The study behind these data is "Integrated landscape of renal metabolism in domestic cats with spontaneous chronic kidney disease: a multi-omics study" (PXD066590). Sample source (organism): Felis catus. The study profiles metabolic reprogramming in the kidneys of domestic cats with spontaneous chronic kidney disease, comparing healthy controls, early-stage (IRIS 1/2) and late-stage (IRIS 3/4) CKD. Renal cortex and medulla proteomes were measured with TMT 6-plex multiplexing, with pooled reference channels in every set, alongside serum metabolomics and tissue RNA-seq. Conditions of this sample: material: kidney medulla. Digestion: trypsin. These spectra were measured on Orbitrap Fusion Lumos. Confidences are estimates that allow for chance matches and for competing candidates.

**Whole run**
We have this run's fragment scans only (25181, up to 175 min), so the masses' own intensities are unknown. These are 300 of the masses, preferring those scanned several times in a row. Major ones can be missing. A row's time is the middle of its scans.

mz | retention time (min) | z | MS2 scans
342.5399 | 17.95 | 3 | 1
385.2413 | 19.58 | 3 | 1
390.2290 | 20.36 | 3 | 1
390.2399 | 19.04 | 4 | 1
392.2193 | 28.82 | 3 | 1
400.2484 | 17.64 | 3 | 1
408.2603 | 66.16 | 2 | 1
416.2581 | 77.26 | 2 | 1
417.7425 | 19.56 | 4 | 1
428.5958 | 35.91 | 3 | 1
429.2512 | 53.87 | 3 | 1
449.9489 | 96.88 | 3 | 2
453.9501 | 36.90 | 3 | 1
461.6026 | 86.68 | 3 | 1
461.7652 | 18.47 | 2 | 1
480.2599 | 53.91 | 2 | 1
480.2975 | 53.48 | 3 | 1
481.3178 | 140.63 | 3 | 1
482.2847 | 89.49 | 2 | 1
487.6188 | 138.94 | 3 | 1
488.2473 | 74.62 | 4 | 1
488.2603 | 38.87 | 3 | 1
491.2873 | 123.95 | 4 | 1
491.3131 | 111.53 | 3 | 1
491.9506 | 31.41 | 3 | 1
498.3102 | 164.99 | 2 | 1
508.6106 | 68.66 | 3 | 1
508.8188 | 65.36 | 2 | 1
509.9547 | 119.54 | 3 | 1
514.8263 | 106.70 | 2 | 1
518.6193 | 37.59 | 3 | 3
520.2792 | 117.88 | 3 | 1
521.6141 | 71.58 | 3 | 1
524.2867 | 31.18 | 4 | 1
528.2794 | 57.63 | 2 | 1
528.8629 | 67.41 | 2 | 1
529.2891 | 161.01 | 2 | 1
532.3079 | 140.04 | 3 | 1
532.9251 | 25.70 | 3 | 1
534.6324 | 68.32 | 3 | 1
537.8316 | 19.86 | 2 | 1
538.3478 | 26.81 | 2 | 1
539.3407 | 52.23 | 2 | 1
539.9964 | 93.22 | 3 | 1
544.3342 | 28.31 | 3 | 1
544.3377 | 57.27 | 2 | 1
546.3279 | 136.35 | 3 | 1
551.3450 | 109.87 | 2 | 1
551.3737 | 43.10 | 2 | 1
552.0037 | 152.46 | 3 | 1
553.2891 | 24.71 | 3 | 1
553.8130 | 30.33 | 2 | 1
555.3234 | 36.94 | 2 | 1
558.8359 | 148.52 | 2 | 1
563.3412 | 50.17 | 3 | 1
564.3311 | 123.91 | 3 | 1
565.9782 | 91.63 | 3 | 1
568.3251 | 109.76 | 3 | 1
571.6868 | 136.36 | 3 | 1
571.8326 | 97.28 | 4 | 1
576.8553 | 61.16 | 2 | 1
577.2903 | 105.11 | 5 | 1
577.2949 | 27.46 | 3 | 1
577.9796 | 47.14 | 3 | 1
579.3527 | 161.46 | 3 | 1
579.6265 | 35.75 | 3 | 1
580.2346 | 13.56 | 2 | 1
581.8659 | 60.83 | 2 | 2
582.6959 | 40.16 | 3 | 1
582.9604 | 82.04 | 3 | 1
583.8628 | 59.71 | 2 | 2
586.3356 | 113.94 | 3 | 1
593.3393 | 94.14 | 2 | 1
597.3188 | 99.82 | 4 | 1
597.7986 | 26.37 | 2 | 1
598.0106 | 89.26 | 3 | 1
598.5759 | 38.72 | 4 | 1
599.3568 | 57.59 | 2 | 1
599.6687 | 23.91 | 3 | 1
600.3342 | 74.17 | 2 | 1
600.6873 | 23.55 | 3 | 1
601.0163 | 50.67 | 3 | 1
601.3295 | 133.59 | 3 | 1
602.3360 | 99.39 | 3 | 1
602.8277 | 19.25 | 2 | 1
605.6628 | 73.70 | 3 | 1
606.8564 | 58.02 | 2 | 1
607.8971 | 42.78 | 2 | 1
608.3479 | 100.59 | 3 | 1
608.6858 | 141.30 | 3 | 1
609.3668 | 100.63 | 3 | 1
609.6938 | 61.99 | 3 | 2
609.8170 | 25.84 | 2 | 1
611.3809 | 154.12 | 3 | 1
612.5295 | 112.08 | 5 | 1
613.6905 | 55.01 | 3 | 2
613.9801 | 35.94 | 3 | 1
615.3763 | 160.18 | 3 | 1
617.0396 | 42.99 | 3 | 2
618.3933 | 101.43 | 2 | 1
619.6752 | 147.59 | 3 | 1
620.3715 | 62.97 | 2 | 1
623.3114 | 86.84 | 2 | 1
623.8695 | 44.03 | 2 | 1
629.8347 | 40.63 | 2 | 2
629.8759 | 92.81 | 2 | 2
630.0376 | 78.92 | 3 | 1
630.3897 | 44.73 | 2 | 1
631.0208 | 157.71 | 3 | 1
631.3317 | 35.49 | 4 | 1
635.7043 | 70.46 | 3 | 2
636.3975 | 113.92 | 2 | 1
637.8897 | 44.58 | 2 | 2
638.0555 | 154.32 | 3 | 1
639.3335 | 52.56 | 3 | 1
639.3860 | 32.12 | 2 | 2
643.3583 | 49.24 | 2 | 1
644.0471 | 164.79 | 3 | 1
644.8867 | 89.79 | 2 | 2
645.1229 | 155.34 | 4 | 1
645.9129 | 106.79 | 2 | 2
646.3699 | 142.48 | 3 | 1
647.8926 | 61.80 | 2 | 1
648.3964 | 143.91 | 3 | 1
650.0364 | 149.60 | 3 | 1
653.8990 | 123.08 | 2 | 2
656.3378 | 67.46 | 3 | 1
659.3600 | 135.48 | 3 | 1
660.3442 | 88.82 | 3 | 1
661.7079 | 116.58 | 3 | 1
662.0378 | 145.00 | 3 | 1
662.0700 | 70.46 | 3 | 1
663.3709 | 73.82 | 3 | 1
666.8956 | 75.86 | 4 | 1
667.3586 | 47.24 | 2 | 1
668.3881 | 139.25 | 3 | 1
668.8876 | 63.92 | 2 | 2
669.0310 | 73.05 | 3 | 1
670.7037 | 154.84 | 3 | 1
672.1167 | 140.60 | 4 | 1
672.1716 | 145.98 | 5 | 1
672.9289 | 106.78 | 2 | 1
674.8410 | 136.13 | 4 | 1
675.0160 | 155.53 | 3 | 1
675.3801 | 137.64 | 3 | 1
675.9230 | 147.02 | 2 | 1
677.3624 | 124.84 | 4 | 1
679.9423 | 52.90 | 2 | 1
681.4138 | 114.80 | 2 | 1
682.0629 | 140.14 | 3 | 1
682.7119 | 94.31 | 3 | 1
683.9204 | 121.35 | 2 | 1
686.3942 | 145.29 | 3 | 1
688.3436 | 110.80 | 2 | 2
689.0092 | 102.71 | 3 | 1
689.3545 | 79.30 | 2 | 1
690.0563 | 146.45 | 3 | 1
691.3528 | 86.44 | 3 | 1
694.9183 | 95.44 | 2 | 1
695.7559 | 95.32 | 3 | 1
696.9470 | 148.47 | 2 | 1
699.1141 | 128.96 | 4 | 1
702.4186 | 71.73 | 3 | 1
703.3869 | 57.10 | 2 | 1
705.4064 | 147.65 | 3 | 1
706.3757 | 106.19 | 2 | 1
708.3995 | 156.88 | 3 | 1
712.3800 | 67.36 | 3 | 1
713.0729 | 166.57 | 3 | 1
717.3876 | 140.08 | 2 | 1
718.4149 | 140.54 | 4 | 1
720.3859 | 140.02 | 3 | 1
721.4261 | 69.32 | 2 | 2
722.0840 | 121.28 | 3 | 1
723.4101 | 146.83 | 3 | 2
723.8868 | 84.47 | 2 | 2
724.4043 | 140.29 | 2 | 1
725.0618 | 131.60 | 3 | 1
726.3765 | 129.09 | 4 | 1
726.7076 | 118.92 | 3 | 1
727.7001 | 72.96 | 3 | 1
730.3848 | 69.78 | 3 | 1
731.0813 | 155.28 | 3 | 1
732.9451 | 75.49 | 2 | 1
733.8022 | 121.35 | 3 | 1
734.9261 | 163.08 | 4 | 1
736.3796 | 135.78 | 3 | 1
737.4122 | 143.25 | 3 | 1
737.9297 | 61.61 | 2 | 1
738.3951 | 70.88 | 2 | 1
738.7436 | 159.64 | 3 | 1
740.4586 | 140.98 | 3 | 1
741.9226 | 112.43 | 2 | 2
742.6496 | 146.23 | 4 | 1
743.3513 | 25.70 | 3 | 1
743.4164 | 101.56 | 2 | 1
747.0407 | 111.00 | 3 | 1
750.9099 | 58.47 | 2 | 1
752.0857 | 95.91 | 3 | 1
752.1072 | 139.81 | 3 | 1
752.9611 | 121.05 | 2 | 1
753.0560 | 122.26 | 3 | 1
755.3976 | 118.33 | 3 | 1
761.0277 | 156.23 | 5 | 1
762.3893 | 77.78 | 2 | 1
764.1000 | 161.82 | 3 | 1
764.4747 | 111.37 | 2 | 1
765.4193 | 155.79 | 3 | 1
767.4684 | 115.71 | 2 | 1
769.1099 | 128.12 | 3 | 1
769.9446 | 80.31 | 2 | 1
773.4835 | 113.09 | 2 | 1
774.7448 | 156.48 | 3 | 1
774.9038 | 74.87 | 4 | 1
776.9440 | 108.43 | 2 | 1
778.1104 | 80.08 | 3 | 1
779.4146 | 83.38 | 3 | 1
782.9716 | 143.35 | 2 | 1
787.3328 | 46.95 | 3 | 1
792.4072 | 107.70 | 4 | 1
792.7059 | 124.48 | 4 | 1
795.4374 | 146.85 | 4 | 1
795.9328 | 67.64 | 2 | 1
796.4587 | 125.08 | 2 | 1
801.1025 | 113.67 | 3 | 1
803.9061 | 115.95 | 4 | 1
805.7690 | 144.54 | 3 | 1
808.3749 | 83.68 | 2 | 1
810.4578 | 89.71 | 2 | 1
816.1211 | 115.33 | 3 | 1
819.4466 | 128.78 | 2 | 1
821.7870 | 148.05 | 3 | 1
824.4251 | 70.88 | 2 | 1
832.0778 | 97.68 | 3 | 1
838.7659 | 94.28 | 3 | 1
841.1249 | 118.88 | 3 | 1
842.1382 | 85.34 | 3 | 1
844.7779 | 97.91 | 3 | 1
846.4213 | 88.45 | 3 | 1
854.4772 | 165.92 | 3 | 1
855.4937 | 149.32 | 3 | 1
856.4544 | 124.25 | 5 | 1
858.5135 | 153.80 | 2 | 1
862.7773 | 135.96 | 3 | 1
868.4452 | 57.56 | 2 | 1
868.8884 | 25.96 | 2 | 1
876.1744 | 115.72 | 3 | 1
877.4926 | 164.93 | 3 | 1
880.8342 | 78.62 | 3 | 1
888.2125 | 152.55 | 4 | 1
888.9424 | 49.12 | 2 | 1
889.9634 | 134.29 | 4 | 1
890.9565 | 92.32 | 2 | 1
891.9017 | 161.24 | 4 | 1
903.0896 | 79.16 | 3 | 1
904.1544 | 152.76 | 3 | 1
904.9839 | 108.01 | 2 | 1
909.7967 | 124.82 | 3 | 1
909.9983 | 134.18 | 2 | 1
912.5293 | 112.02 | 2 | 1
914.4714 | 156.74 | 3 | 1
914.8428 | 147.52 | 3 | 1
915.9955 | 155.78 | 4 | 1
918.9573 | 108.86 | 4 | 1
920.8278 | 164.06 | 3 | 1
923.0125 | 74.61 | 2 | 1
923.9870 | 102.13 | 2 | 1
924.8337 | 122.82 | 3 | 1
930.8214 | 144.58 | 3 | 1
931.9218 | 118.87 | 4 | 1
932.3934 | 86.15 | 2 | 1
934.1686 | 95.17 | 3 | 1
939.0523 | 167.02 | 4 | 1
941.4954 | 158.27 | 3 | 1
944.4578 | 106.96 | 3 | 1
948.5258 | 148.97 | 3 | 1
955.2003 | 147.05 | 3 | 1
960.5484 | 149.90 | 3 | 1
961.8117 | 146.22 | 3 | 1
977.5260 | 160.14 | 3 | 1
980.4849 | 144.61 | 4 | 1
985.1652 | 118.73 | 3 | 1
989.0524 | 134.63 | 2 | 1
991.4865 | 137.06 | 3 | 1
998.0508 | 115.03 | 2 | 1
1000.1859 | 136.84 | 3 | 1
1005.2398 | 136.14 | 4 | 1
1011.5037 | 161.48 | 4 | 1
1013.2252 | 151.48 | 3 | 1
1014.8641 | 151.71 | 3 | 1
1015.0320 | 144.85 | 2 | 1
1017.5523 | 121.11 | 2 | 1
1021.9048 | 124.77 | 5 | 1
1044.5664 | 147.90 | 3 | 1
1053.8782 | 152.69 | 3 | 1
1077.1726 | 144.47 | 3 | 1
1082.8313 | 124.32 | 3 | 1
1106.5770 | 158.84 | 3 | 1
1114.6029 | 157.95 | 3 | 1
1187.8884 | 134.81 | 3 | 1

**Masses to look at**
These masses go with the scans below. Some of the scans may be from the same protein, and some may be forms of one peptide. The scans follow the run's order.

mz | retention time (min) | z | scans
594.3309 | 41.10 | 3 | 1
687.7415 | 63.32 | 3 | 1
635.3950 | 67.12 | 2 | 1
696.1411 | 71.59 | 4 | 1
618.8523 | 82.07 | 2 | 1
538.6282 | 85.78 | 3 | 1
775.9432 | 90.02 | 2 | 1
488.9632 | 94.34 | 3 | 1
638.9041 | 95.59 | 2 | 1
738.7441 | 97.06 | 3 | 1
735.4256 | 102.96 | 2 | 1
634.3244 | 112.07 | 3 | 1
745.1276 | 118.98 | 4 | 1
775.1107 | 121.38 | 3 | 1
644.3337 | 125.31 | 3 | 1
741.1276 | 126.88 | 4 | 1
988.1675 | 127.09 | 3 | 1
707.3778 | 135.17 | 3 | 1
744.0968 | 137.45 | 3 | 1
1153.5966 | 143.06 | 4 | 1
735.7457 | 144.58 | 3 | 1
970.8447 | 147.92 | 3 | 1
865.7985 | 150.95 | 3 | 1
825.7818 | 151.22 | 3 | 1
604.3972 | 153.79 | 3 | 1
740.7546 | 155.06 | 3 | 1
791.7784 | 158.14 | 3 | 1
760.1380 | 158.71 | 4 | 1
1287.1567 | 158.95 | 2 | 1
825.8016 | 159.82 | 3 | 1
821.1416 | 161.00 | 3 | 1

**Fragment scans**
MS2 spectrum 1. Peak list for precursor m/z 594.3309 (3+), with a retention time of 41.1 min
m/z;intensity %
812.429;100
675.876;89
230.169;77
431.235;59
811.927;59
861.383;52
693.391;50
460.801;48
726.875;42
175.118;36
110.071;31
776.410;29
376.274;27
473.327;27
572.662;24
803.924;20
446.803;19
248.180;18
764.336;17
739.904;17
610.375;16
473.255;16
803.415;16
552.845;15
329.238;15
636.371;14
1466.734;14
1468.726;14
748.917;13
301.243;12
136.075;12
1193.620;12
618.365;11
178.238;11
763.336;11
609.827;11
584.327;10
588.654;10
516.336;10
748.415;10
Possible identities:
* [+229.1629]-VSFK[+229.1629]PSMDQQR (99%)
Fragment annotation: 175.12 y1, 230.17 intact tag, 301.24 a1, 329.24 b1, 431.24 y3, 460.80 b4(2+), 552.85 b6(2+), 588.65 p-17(3+), 609.83 y8(2+), 618.37 b7(2+), 675.88 b8(2+), 726.88 y10(2+), 739.90 b9(2+), 764.34 y6, 861.38 y7

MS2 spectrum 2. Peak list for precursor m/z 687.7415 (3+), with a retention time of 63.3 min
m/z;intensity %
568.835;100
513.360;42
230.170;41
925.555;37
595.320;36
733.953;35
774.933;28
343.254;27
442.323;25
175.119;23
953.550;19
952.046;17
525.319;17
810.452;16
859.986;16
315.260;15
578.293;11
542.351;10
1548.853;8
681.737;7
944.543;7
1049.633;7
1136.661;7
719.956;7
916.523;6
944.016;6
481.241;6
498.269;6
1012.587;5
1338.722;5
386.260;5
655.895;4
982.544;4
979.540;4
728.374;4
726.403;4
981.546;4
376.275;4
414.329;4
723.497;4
Possible identities:
* [+229.1629]-IVAPLSDSPK[+229.1629]PPPER (99%)
Fragment annotation: 175.12 y1, 230.17 intact tag, 315.26 a1, 343.25 b1, 414.33 a2, 442.32 b2, 481.24 y4-17, 498.27 y4, 513.36 b3, 525.32 y7(2+), 542.35 int. SPK[+229.1629], 568.84 y8(2+), 578.29 y5-17, 595.32 y5, 681.74 p-18(3+), 723.50 b5, 726.40 y11(2+), 733.95 b10(2+), 774.93 y12(2+), 810.45 y13(2+), 859.99 y14(2+), 925.56 b7, 1012.59 b8, 1049.63 y7, 1136.66 y8, 1338.72 y10, 1548.85 y12

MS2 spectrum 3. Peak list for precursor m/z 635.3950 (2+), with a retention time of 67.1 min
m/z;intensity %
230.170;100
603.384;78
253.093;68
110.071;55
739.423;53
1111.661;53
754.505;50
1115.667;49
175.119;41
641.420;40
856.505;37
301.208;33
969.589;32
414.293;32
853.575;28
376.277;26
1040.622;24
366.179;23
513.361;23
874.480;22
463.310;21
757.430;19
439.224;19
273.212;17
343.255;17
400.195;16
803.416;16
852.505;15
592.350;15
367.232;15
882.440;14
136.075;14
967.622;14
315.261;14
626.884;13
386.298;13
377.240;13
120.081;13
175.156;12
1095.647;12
Possible identities:
* [+229.1629]-AIVQLVNQR (99%)
Fragment annotation: 175.12 y1, 230.17 intact tag, 273.21 a1, 301.21 b1, 386.30 a2, 400.20 y3-17, 414.29 b2, 513.36 b3, 626.88 p-17(2+), 641.42 b4, 754.51 b5, 757.43 y6, 853.58 b6, 856.51 y7, 967.62 b7, 969.59 y8

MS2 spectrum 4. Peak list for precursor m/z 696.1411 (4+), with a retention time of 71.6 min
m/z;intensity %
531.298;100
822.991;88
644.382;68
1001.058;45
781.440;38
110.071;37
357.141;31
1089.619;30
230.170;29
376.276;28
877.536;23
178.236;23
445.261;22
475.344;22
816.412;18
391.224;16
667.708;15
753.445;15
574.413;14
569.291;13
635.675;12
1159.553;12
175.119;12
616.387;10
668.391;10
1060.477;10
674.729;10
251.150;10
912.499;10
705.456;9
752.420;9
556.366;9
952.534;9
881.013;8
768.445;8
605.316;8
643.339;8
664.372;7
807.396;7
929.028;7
Possible identities:
* [+229.1629]-VSDIHPGSDPTK[+229.1629]PDATMVVK[+229.1629] (99%)
Fragment annotation: 110.07 imm H, 230.17 intact tag, 251.15 int. IH, 357.14 int. PGSD, 376.28 y1, 391.22 b5(2+), 475.34 y2, 531.30 b3, 556.37 int. PTK[+229.1629], 569.29 b9(2+), 574.41 y3, 616.39 a4, 635.68 b14(3+), 644.38 b4, 667.71 y15(3+), 705.46 y4, 753.45 a5, 768.45 int. PTK[+229.1629]PD, 781.44 b5, 822.99 y11(2+), 877.54 y6, 952.53 y14(2+), 1001.06 y15(2+), 1089.62 y8
Likely co-fragmented peptide: [+229.1629]-IM[+15.9949]DPNIVGNEHYDVAR, charge 3, m/z 696.68; its peaks: 175.12 y1, 605.32 b3, 816.41 b5, 1060.48 y9, 1159.55 y10

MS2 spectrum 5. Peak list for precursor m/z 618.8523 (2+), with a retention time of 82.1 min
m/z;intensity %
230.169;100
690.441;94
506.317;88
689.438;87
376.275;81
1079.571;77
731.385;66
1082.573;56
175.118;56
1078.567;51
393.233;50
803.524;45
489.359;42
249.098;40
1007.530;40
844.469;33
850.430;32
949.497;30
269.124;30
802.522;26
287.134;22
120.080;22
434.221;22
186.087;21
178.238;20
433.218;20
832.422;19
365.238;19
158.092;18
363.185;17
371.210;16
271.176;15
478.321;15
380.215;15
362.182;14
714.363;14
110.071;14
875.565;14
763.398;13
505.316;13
Possible identities:
* [+229.1629]-YLPC[+57.0215]SVLR (99%)
Fragment annotation: 158.09 y1-17, 175.12 y1, 230.17 intact tag, 271.18 y2-17, 365.24 a1, 393.23 b1, 478.32 a2, 506.32 b2, 714.36 y6-17, 731.39 y6, 763.40 b4, 832.42 b5-18, 844.47 y7, 850.43 b5, 949.50 b6

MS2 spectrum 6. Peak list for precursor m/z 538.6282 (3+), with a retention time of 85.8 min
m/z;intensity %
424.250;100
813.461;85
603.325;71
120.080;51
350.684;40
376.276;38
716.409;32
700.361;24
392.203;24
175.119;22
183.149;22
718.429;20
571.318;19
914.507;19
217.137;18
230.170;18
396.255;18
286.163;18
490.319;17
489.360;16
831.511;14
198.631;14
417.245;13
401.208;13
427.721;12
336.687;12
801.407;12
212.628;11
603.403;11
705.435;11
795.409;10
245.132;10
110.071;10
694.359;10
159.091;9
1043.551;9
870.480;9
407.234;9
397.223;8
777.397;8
Possible identities:
* [+229.1629]-GHFETPIWIER (99%)
Fragment annotation: 110.07 imm H, 120.08 imm F, 159.09 imm W, 175.12 y1, 212.63 b2(2+), 230.17 intact tag, 286.16 b3(2+), 350.68 b4(2+), 392.20 b5-18(2+), 396.26 a2, 397.22 int. PIW, 401.21 b5(2+), 407.23 y6(2+), 417.25 y3, 424.25 b2, 571.32 b3, 603.33 y4, 700.36 b4, 716.41 y5, 801.41 b5, 813.46 y6, 914.51 y7, 1043.55 y8

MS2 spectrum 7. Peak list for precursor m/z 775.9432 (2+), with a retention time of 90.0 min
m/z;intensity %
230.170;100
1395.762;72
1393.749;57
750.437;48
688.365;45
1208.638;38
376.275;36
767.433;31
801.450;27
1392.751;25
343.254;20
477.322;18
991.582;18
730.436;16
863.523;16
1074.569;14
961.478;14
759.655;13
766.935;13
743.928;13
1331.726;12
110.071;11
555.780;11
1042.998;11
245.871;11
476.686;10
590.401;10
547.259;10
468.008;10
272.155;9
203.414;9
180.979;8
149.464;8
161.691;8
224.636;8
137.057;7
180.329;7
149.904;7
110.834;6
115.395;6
Possible identities:
* [+229.1629]-LGC[+57.0215]QIC[+57.0215]LTK[+229.1629] (99%)
Fragment annotation: 230.17 intact tag, 343.25 b1, 376.28 y1, 477.32 y2, 688.37 b4, 750.44 y4, 766.94 p-18(2+), 767.43 p-17(2+), 801.45 b5, 863.52 y5, 961.48 b6, 991.58 y6, 1074.57 b7, 1208.64 y8

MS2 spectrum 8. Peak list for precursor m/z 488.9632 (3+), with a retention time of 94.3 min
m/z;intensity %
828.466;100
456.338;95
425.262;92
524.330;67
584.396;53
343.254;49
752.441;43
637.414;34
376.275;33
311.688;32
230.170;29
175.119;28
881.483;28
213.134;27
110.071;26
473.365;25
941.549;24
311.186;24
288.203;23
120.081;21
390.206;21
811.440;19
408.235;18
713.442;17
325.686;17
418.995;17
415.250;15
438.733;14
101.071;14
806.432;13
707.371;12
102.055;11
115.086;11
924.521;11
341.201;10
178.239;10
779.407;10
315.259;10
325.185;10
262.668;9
Possible identities:
* [+229.1629]-LLQEDLVHIR (99%)
Fragment annotation: 101.07 imm Q, 102.06 imm E, 110.07 imm H, 175.12 y1, 213.13 y3(2+), 230.17 intact tag, 262.67 y4(2+), 288.20 y2, 315.26 a1, 343.25 b1, 408.24 y3-17, 425.26 y3, 456.34 b2, 524.33 y4, 584.40 b3, 637.41 y5, 713.44 b4, 752.44 y6, 811.44 b5-17, 828.47 b5, 881.48 y7, 924.52 b6-17, 941.55 b6

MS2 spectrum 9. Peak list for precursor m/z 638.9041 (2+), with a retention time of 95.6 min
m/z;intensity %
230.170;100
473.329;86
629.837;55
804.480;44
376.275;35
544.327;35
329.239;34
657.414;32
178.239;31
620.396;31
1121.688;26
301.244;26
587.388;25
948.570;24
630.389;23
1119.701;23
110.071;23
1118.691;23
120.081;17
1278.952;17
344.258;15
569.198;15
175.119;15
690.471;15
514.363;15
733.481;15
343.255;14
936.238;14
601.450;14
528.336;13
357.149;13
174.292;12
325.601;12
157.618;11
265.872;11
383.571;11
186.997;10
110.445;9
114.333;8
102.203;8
Possible identities:
* [+229.1629]-VTNIFPK[+229.1629] (99%)
Fragment annotation: 120.08 imm F, 230.17 intact tag, 301.24 a1, 329.24 b1, 376.28 y1, 473.33 y2, 544.33 b3, 620.40 y3, 630.39 p-17(2+), 657.41 b4, 733.48 y4, 804.48 b5, 948.57 y6

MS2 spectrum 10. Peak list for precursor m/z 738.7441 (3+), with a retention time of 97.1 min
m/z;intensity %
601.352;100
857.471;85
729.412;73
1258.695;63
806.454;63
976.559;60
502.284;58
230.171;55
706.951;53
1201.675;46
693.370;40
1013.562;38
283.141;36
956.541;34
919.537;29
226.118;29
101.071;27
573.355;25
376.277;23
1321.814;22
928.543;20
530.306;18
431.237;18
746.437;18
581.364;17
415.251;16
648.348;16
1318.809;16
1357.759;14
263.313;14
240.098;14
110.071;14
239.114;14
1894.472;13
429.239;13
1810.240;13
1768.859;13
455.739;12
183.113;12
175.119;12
Possible identities:
* [+229.1629]-GQSVQQVGPQGLLYVQQR (99%)
Fragment annotation: 101.07 imm Q, 175.12 y1, 226.12 int. PQ, 230.17 intact tag, 283.14 int. GPQ, 415.25 b2, 431.24 y3, 502.28 b3, 530.31 y4, 573.36 a4, 601.35 b4, 693.37 y5, 729.41 b5, 806.45 y6, 857.47 b6, 919.54 y7, 928.54 a7, 956.54 b7, 976.56 y8, 1013.56 b8, 1201.68 y10, 1258.70 y11, 1357.76 y12

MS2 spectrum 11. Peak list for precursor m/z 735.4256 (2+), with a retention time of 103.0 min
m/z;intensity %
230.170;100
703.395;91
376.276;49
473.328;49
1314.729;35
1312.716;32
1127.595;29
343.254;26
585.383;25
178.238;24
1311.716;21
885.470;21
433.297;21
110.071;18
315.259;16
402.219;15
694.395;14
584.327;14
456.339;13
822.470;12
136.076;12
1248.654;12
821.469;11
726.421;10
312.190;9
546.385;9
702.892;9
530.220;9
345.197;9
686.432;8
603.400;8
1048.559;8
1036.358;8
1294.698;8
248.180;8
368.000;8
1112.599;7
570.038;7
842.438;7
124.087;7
Possible identities:
* [+229.1629]-LLETC[+57.0215]TFK[+229.1629] (98%)
Fragment annotation: 230.17 intact tag, 315.26 a1, 343.25 b1, 376.28 y1, 456.34 b2, 585.38 b3, 686.43 b4, 726.42 p-18(2+), 885.47 y5, 1127.60 y7

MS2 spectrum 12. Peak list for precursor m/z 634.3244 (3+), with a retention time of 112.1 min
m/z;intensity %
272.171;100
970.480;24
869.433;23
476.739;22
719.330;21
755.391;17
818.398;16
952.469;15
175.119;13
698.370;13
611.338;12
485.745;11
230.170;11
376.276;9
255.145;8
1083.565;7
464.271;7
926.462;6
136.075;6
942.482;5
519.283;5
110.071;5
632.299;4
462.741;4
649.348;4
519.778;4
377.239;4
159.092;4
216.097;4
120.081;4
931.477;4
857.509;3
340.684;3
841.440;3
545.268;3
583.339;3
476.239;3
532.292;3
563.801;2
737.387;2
Possible identities:
* [+229.1629]-FSFSGNTLVSSSADPR (99%)
Fragment annotation: 120.08 imm F, 175.12 y1, 216.10 int. NT, 230.17 intact tag, 255.15 y2-17, 272.17 y2, 377.24 b1, 464.27 b2, 545.27 y5, 583.34 a3, 611.34 b3, 632.30 y6, 698.37 b4, 719.33 y7, 737.39 b5-18, 755.39 b5, 818.40 y8, 841.44 a6, 869.43 b6, 931.48 y9, 942.48 a7, 952.47 b7-18, 970.48 b7, 1083.57 b8

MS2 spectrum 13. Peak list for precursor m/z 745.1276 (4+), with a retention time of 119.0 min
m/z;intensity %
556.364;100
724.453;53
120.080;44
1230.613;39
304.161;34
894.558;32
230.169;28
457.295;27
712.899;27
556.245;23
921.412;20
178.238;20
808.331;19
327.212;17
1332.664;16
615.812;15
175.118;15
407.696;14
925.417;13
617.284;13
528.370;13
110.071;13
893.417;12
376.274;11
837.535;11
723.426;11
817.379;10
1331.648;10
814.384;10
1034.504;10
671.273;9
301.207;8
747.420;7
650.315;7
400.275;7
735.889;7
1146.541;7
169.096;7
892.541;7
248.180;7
Possible identities:
* [+229.1629]-AVGVPALGFSPM[+15.9949]NC[+57.0215]TPVLLHDHDER (99%)
Fragment annotation: 110.07 imm H, 120.08 imm F, 169.10 int. PA, 175.12 y1, 230.17 intact tag, 301.21 b1, 304.16 y2, 400.28 b2, 457.30 b3, 528.37 a4, 556.25 y4, 556.36 b4, 615.81 y10(2+), 617.28 y15(3+), 671.27 y5, 724.45 b6, 808.33 y6, 837.54 b7, 893.42 y15-64(2+), 894.56 b8, 921.41 y7, 925.42 y15(2+), 1034.50 y8, 1230.61 y10

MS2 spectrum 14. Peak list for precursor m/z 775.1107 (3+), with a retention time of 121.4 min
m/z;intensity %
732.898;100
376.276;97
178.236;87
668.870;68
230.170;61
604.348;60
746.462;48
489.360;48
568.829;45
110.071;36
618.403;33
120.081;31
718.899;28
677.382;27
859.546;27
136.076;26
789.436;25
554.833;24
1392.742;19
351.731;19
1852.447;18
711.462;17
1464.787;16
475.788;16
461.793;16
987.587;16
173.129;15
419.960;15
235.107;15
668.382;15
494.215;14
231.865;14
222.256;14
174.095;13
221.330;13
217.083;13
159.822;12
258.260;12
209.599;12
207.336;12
Possible identities:
* [+229.1629]-K[+229.1629]DTFWAEQIQEIK[+229.1629] (99%)
Fragment annotation: 120.08 imm F, 217.08 int. DT, 230.17 intact tag, 351.73 b2(2+), 376.28 y1, 475.79 b4(2+), 489.36 y2, 568.83 b5(2+), 604.35 b6(2+), 618.40 y3, 668.87 b7(2+), 732.90 b8(2+), 746.46 y4, 789.44 b9(2+), 859.55 y5, 1464.79 b8

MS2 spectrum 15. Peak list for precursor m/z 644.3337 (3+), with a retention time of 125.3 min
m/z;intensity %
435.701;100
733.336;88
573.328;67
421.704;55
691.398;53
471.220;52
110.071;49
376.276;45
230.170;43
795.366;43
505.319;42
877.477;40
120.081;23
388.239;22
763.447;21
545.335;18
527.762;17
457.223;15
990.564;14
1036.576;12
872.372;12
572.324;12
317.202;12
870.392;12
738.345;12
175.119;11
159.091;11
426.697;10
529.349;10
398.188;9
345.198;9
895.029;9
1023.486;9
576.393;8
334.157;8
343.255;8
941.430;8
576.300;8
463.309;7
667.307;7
Possible identities:
* [+229.1629]-DWSDHALWWEK[+229.1629] (99%)
Fragment annotation: 110.07 imm H, 159.09 imm W, 230.17 intact tag, 317.20 a1, 345.20 b1, 376.28 y1, 426.70 b5-18(2+), 435.70 b5(2+), 471.22 b6(2+), 505.32 y2, 527.76 b7(2+), 691.40 y3, 733.34 b4, 870.39 b5, 877.48 y4, 941.43 b6, 990.56 y5
Likely co-fragmented peptide: [+229.1629]-GYGC[+57.0215]AGVSSVAYGLLAR, charge 3, m/z 644.01; its peaks: 175.12 y1, 529.35 y5, 667.31 b4, 738.35 b5, 763.45 y7, 795.37 b6, 1036.58 y10

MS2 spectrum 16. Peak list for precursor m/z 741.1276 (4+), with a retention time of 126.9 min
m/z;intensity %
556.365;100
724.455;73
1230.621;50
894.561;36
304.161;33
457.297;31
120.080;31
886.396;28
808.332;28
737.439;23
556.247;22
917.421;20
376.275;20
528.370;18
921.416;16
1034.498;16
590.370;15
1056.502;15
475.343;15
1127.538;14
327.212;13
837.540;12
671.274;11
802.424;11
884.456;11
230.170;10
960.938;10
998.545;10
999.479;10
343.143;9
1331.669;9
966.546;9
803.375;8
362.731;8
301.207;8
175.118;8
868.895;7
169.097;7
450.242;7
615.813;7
Compared with scan 13, this peptide measures about 16.00 Da lighter. The peaks in common include that scan's y2, y4, y5, y6, y7, y8, y10 and y10(2+). Shifted by that mass, divided by the ion's charge: that scan's y15(2+) to 917.42.
Possible identities:
* [+229.1629]-AVGVPALGFSPMNC[+57.0215]TPVLLHDHDER (99%)
Fragment annotation: 120.08 imm F, 169.10 int. PA, 175.12 y1, 230.17 intact tag, 301.21 b1, 304.16 y2, 343.14 int. PMN, 457.30 b3, 528.37 a4, 556.25 y4, 556.37 b4, 615.81 y10(2+), 671.27 y5, 724.46 b6, 803.38 y13(2+), 808.33 y6, 837.54 b7, 868.90 y14(2+), 894.56 b8, 917.42 y15(2+), 921.42 y7, 960.94 y16(2+), 1034.50 y8, 1230.62 y10, 1331.67 y11

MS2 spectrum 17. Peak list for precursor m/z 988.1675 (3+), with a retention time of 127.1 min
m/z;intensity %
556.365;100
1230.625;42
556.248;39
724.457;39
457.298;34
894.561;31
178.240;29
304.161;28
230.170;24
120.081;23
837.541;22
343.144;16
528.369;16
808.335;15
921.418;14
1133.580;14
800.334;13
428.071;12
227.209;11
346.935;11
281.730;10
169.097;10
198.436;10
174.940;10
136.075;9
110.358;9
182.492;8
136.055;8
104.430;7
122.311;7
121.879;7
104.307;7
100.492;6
Possible identities:
* [+229.1629]-AVGVPALGFSPMNC[+57.0215]TPVLLHDHDER via the M+1 peak (90%)
Fragment annotation: 120.08 imm F, 169.10 int. PA, 230.17 intact tag, 304.16 y2, 343.14 int. PMN, 457.30 b3, 528.37 a4, 556.25 y4, 556.37 b4, 724.46 b6, 808.34 y6, 837.54 b7, 894.56 b8, 921.42 y7, 1133.58 y9, 1230.63 y10

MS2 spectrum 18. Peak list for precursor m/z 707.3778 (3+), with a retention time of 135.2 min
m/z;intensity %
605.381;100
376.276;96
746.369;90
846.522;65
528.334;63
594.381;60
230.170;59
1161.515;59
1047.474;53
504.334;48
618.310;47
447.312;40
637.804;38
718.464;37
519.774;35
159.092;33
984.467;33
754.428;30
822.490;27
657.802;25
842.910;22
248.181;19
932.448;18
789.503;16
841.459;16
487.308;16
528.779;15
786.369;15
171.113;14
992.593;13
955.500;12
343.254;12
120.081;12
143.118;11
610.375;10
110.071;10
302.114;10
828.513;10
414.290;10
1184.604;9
Possible identities:
* [+229.1629]-IC[+57.0215]DQWDNLGALTQK[+229.1629] (99%)
Fragment annotation: 143.12 int. LG-28, 159.09 imm W, 171.11 int. LG, 230.17 intact tag, 302.11 int. WD, 343.25 b1, 376.28 y1, 487.31 y2-17, 504.33 y2, 605.38 y3, 618.31 b3, 718.46 y4, 746.37 b4, 789.50 y5, 828.51 y6-18, 846.52 y6, 932.45 b5, 1047.47 b6, 1161.52 b7

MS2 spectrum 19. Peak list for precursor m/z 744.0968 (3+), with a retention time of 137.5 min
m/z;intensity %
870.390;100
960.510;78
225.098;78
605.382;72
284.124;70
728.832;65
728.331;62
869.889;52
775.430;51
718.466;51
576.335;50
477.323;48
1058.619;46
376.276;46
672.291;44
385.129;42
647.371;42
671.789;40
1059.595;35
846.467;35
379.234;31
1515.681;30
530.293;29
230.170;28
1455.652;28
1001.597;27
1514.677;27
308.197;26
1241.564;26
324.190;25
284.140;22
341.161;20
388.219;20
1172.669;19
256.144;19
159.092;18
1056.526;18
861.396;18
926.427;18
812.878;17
Possible identities:
* [+229.1629]-QFAAQANVIGPWIQTK[+229.1629] (99%)
Fragment annotation: 159.09 imm W, 230.17 intact tag, 341.16 int. GPW, 376.28 y1, 477.32 y2, 576.34 b3, 605.38 y3, 647.37 b4, 718.47 y4, 775.43 b5, 846.47 b6, 960.51 b7, 1001.60 y6, 1058.62 y7, 1172.67 b9

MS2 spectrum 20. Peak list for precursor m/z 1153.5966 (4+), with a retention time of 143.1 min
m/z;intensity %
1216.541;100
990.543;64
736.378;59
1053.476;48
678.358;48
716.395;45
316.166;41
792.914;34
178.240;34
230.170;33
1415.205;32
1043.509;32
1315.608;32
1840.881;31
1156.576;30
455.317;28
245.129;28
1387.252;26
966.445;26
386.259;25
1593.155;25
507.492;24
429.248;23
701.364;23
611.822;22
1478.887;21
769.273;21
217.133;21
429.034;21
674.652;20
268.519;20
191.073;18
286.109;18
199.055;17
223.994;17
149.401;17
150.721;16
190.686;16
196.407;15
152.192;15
Possible identities:
* TC[+57.0215]PK[+229.1629]PDDLPFAIVVPVK[+229.1629]ASYDPGEQIVYSC[+57.0215]QPGYVSR (90%)
Fragment annotation: 217.13 int. PF-28, 230.17 intact tag, 245.13 int. PF, 316.17 int. PFA, 429.25 int. LPFA, 455.32 int. PK[+229.1629], 678.36 y6, 716.40 b4, 736.38 b11(2+), 792.91 b12(2+), 966.45 y8, 1043.51 b7, 1053.48 y9, 1156.58 b8, 1216.54 y10, 1315.61 y11, 1415.21 y23(2+)

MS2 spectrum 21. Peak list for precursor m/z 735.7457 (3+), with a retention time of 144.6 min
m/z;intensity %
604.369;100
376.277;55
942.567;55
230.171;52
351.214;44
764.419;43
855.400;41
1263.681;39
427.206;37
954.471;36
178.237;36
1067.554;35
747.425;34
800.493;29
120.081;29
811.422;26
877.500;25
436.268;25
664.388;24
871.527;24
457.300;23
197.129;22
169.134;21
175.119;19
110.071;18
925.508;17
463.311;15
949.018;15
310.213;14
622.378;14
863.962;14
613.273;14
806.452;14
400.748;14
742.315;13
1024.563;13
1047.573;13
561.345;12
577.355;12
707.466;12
Possible identities:
* [+229.1629]-GGLFPVAAPVLVIEADHDR (99%)
Fragment annotation: 110.07 imm H, 120.08 imm F, 169.13 int. PV-28, 175.12 y1, 197.13 int. PV, 230.17 intact tag, 310.21 int. PVL, 427.21 y3, 457.30 b3, 604.37 b4, 613.27 y5, 742.32 y6, 800.49 b6, 855.40 y7, 871.53 b7, 942.57 b8, 954.47 y8, 1067.55 y9, 1263.68 y11

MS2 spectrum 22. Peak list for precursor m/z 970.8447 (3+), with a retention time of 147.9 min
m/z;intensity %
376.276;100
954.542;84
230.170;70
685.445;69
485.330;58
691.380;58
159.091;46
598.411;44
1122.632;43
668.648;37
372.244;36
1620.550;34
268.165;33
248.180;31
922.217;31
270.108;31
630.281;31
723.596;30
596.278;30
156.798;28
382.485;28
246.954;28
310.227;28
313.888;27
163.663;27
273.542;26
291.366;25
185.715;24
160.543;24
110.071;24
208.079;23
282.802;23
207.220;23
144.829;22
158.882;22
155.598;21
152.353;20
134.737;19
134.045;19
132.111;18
Possible identities:
* [+229.1629]-AALLSPGDPAVWAGLMAAC[+57.0215]HAEDK[+229.1629] via the M+1 peak (90%)
Fragment annotation: 110.07 imm H, 159.09 imm W, 230.17 intact tag, 268.17 int. PAV, 270.11 int. PGD, 372.24 b2, 376.28 y1, 485.33 b3, 598.41 b4, 685.45 b5, 691.38 y4, 954.54 b8, 1122.63 b10

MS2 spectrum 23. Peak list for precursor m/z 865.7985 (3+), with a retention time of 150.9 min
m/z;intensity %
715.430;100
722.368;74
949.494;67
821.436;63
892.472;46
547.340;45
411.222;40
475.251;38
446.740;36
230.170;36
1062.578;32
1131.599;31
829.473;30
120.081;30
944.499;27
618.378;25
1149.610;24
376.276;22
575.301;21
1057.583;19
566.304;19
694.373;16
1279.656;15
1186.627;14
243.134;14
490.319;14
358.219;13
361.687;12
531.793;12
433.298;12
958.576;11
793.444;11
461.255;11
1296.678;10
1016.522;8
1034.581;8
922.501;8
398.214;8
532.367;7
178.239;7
Possible identities:
* [+229.1629]-GGSSGFVAGLSFLELDNPAGNK[+229.1629] (99%)
Fragment annotation: 120.08 imm F, 230.17 intact tag, 243.13 int. LE, 358.22 y5(2+), 376.28 y1, 490.32 y2, 547.34 y3, 575.30 b5, 618.38 y4, 694.37 a6, 715.43 y5, 722.37 b6, 793.44 a7, 821.44 b7, 829.47 y6, 892.47 b8, 944.50 y7, 949.49 b9, 1034.58 a10, 1057.58 y8, 1062.58 b10, 1131.60 b11-18, 1149.61 b11, 1186.63 y9, 1296.68 b12

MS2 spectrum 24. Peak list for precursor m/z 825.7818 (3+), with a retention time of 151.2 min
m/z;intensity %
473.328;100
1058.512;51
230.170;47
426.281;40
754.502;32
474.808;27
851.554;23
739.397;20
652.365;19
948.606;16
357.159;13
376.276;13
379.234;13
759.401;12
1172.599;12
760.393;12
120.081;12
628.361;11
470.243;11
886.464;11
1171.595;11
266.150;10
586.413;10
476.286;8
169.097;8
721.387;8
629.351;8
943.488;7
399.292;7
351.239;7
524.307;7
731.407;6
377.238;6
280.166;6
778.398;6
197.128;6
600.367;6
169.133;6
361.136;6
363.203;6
Possible identities:
* WSVDLPVC[+57.0215]LPVTC[+57.0215]PPPAIPK[+229.1629] (90%)
Fragment annotation: 169.10 int. PA, 169.13 int. PV-28, 197.13 int. PV, 230.17 intact tag, 266.15 int. PPA, 357.16 int. PVC[+57.0215], 363.20 int. PPPA, 376.28 y1, 379.23 int. PPAI, 426.28 y6(2+), 470.24 int. LPVC[+57.0215], 473.33 y2, 474.81 y7(2+), 476.29 int. PPPAI, 586.41 y3, 754.50 y5, 851.55 y6, 948.61 y7

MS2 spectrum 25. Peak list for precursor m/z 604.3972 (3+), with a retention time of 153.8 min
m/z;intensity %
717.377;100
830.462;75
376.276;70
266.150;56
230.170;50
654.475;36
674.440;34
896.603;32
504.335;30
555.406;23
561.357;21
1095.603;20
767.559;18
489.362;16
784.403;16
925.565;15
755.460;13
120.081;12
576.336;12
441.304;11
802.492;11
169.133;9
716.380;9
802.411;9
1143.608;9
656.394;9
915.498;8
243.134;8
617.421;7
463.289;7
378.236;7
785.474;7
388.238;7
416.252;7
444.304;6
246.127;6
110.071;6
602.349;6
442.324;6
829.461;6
Possible identities:
* [+229.1629]-VLLVLELQGLQK[+229.1629] (99%)
Fragment annotation: 230.17 intact tag, 376.28 y1, 442.32 b2, 504.34 y2, 555.41 b3, 617.42 y3, 654.48 b4, 674.44 y4, 767.56 b5, 785.47 y5-17, 802.49 y5, 896.60 b6

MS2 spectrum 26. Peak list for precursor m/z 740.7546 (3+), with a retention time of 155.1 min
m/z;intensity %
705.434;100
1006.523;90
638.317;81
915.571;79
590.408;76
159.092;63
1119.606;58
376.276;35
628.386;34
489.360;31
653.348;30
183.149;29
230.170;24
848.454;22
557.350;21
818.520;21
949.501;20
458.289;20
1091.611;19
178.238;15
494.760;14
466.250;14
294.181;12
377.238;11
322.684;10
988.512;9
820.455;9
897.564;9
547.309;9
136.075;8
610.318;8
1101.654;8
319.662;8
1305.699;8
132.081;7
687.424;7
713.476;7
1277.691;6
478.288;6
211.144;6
Possible identities:
* [+229.1629]-FTC[+57.0215]PLTGIWPIN[+0.9840]TLK[+229.1629] (99%)
Fragment annotation: 159.09 imm W, 183.15 int. PL-28, 211.14 int. PL, 230.17 intact tag, 376.28 y1, 377.24 b1, 458.29 y6(2+), 478.29 b2, 489.36 y2, 590.41 y3, 610.32 a3, 638.32 b3, 687.42 y4-18, 705.43 y4, 818.52 y5, 820.46 a5, 848.45 b5, 897.56 y6-18, 915.57 y6, 949.50 b6, 988.51 b7-18, 1006.52 b7, 1091.61 a8, 1101.65 y7, 1119.61 b8, 1277.69 a9, 1305.70 b9

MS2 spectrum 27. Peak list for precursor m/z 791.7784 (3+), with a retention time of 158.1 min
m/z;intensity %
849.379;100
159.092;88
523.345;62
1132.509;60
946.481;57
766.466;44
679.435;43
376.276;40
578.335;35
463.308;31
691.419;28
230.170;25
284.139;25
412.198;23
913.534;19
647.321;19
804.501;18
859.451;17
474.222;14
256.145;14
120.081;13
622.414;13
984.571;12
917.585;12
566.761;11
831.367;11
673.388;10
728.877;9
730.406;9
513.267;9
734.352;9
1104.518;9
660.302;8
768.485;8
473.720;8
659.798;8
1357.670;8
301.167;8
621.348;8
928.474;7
Possible identities:
* [+229.1629]-LSGWGESPWQVILLDSK[+229.1629] (99%)
Fragment annotation: 159.09 imm W, 230.17 intact tag, 376.28 y1, 412.20 int. PWQ, 463.31 y2, 578.34 y3, 673.39 b4, 691.42 y4, 730.41 b5, 804.50 y5, 859.45 b6, 917.59 y6, 928.47 b7-18, 946.48 b7, 1357.67 b10

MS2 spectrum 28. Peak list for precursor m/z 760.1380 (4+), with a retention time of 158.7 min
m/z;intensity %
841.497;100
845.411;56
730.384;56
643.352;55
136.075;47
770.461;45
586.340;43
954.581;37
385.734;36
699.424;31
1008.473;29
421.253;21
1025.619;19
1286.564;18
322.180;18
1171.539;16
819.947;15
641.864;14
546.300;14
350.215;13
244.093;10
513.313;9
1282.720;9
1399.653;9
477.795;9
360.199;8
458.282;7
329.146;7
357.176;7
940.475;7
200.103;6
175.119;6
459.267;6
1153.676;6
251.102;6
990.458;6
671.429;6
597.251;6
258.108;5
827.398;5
Possible identities:
* [+229.1629]-VEQIAAIAQELNELDYYDSPSVNAR (99%)
Fragment annotation: 136.08 imm Y, 175.12 y1, 200.10 int. AQ, 244.09 int. NE, 258.11 int. EQ, 322.18 y6(2+), 329.15 int. AQE, 357.18 int. ELN, 360.20 y3, 458.28 b2, 459.27 y4, 546.30 y5, 586.34 b3, 643.35 y6, 671.43 a4, 699.42 b4, 730.38 y7, 770.46 b5, 827.40 y8-18, 841.50 b6, 845.41 y8, 954.58 b7, 990.46 y9-18, 1008.47 y9, 1025.62 b8, 1153.68 b9, 1171.54 y10, 1282.72 b10, 1286.56 y11, 1399.65 y12

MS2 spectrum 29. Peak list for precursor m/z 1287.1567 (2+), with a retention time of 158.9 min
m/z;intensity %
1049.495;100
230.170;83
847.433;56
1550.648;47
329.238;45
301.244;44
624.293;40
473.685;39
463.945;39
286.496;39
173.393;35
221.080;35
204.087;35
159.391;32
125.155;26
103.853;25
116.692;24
Possible identities:
* [+229.1629]-VTSTNDSDPWWAAFSGVFK[+229.1629] (60%)
Fragment annotation: 230.17 intact tag, 301.24 a1, 329.24 b1, 847.43 b6, 1049.50 b8

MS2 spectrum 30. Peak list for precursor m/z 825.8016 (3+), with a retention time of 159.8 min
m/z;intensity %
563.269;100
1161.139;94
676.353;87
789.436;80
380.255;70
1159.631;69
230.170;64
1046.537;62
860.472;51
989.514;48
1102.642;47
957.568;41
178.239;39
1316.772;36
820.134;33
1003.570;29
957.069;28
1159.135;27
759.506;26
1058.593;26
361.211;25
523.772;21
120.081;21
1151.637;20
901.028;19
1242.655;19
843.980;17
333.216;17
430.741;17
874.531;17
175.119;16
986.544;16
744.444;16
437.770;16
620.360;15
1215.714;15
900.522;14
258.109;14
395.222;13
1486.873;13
Possible identities:
* [+229.1629]-MSDILAEGITIVEDINK[+229.1629]R (99%)
Fragment annotation: 175.12 y1, 230.17 intact tag, 258.11 int. AEG, 333.22 a1, 361.21 b1, 380.26 y4(2+), 437.77 y5(2+), 563.27 b3, 676.35 b4, 759.51 y4, 789.44 b5, 820.13 p-17(3+), 843.98 y13(2+), 860.47 b6, 874.53 y5, 900.52 y14(2+), 901.03 y14(2+) M+1, 957.07 y15(2+), 957.57 y15(2+) M+1, 986.54 y6-17, 989.51 b7, 1003.57 y6, 1046.54 b8, 1102.64 y7, 1159.63 b9, 1215.71 y8, 1242.66 b10-18, 1316.77 y9, 1486.87 y11

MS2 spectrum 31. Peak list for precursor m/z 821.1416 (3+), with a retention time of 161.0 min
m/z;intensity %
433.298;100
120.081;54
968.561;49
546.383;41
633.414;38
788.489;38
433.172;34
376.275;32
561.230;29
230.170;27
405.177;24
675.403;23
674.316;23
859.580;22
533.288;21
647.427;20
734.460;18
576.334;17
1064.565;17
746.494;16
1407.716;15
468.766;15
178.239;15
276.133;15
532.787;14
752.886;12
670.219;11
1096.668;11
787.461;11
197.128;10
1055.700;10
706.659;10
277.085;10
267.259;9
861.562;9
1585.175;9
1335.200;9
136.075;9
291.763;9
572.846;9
Possible identities:
* [+229.1629]-AFQVLM[+15.9949]ELDNPVLISLGK[+229.1629] (99%)
Fragment annotation: 120.08 imm F, 197.13 int. PV, 230.17 intact tag, 276.13 int. FQ, 277.09 int. M[+15.9949]E, 376.28 y1, 433.30 y2, 546.38 y3, 576.33 b3, 633.41 y4, 675.40 b4, 746.49 y5, 788.49 b5, 859.58 y6, 1055.70 y8, 1064.57 b7

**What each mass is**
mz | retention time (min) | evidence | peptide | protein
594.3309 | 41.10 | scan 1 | [+229.1629]-VSFK[+229.1629]PSMDQQR | ITIH3
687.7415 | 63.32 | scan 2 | [+229.1629]-IVAPLSDSPK[+229.1629]PPPER | PGLS
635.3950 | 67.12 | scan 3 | [+229.1629]-AIVQLVNQR | SDF2L1
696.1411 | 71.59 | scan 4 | [+229.1629]-VSDIHPGSDPTK[+229.1629]PDATMVVK[+229.1629] | ITIH3
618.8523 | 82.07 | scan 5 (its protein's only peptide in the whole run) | [+229.1629]-YLPC[+57.0215]SVLR | SERPINA4 (rests on one peptide)
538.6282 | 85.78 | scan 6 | [+229.1629]-GHFETPIWIER | GANAB
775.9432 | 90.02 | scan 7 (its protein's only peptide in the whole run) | [+229.1629]-LGC[+57.0215]QIC[+57.0215]LTK[+229.1629] | FDX1 (rests on one peptide)
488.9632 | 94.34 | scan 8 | [+229.1629]-LLQEDLVHIR | PLEKHA5
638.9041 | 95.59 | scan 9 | [+229.1629]-VTNIFPK[+229.1629] | STT3B
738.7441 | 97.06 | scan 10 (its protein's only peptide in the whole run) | [+229.1629]-GQSVQQVGPQGLLYVQQR | NTAN1 (rests on one peptide)
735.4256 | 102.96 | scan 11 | [+229.1629]-LLETC[+57.0215]TFK[+229.1629] | SYNE2
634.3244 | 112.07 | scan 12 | [+229.1629]-FSFSGNTLVSSSADPR | GANAB
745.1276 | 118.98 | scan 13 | [+229.1629]-AVGVPALGFSPM[+15.9949]NC[+57.0215]TPVLLHDHDER | GFUS
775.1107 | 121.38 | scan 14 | [+229.1629]-K[+229.1629]DTFWAEQIQEIK[+229.1629] | SYNE2
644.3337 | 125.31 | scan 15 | [+229.1629]-DWSDHALWWEK[+229.1629] | FERMT2
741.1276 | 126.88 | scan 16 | [+229.1629]-AVGVPALGFSPMNC[+57.0215]TPVLLHDHDER | GFUS
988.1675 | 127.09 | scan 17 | [+229.1629]-AVGVPALGFSPMNC[+57.0215]TPVLLHDHDER via the M+1 peak | GFUS
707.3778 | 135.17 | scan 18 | [+229.1629]-IC[+57.0215]DQWDNLGALTQK[+229.1629] | ACTN1
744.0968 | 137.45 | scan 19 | [+229.1629]-QFAAQANVIGPWIQTK[+229.1629] | ACTN1
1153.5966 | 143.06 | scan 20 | TC[+57.0215]PK[+229.1629]PDDLPFAIVVPVK[+229.1629]ASYDPGEQIVYSC[+57.0215]QPGYVSR | APOH
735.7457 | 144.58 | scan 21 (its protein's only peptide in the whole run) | [+229.1629]-GGLFPVAAPVLVIEADHDR | TK2 (rests on one peptide)
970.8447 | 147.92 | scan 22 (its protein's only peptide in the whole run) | [+229.1629]-AALLSPGDPAVWAGLMAAC[+57.0215]HAEDK[+229.1629] via the M+1 peak | TTC37 (rests on one peptide)
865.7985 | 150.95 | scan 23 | [+229.1629]-GGSSGFVAGLSFLELDNPAGNK[+229.1629] | Complement component C7 (A0ABI7YWA4)
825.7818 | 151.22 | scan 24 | WSVDLPVC[+57.0215]LPVTC[+57.0215]PPPAIPK[+229.1629] | APOH
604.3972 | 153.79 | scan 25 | [+229.1629]-VLLVLELQGLQK[+229.1629] | GANAB
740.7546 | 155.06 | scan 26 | [+229.1629]-FTC[+57.0215]PLTGIWPIN[+0.9840]TLK[+229.1629] | APOH
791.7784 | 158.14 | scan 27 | [+229.1629]-LSGWGESPWQVILLDSK[+229.1629] | PROC
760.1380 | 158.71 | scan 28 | [+229.1629]-VEQIAAIAQELNELDYYDSPSVNAR | ACTN1
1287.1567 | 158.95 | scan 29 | [+229.1629]-VTSTNDSDPWWAAFSGVFK[+229.1629] (uncertain) | GFUS, if the peptide is right
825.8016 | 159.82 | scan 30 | [+229.1629]-MSDILAEGITIVEDINK[+229.1629]R | STXBP2
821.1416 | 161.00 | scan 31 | [+229.1629]-AFQVLM[+15.9949]ELDNPVLISLGK[+229.1629] | LHPP

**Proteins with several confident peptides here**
- Scans 1 and 4: 2 peptides of Inter-alpha-trypsin inhibitor heavy chain H3 (ITIH3, A0ABI8ADT4). These scans cover residues 224-234 and 814-833 of its 883 residues.
- Scans 6, 12 and 25: 3 peptides of Glucosidase II alpha subunit (GANAB, A0ABI8ARR4). These scans cover residues 85-96 and 865-891 of its 944 residues.
- Scans 11 and 14: 2 peptides of Spectrin repeat containing nuclear envelope protein 2 (SYNE2, A0ABI7ZTI8). These scans cover residues 1432-1439 and 4806-4818 of its 6945 residues.
- Scans 18, 19 and 28: 3 peptides of Actinin alpha 1 (ACTN1, A0ABI8ADT8). These scans cover residues 460-484, 488-501 and 643-658 of its 923 residues.
- Scans 20, 24 and 26: 3 peptides of Beta-2-glycoprotein 1 (APOH, A0ABI7X0U0). These scans cover residues 22-58, 64-78 and 130-149 of its 345 residues.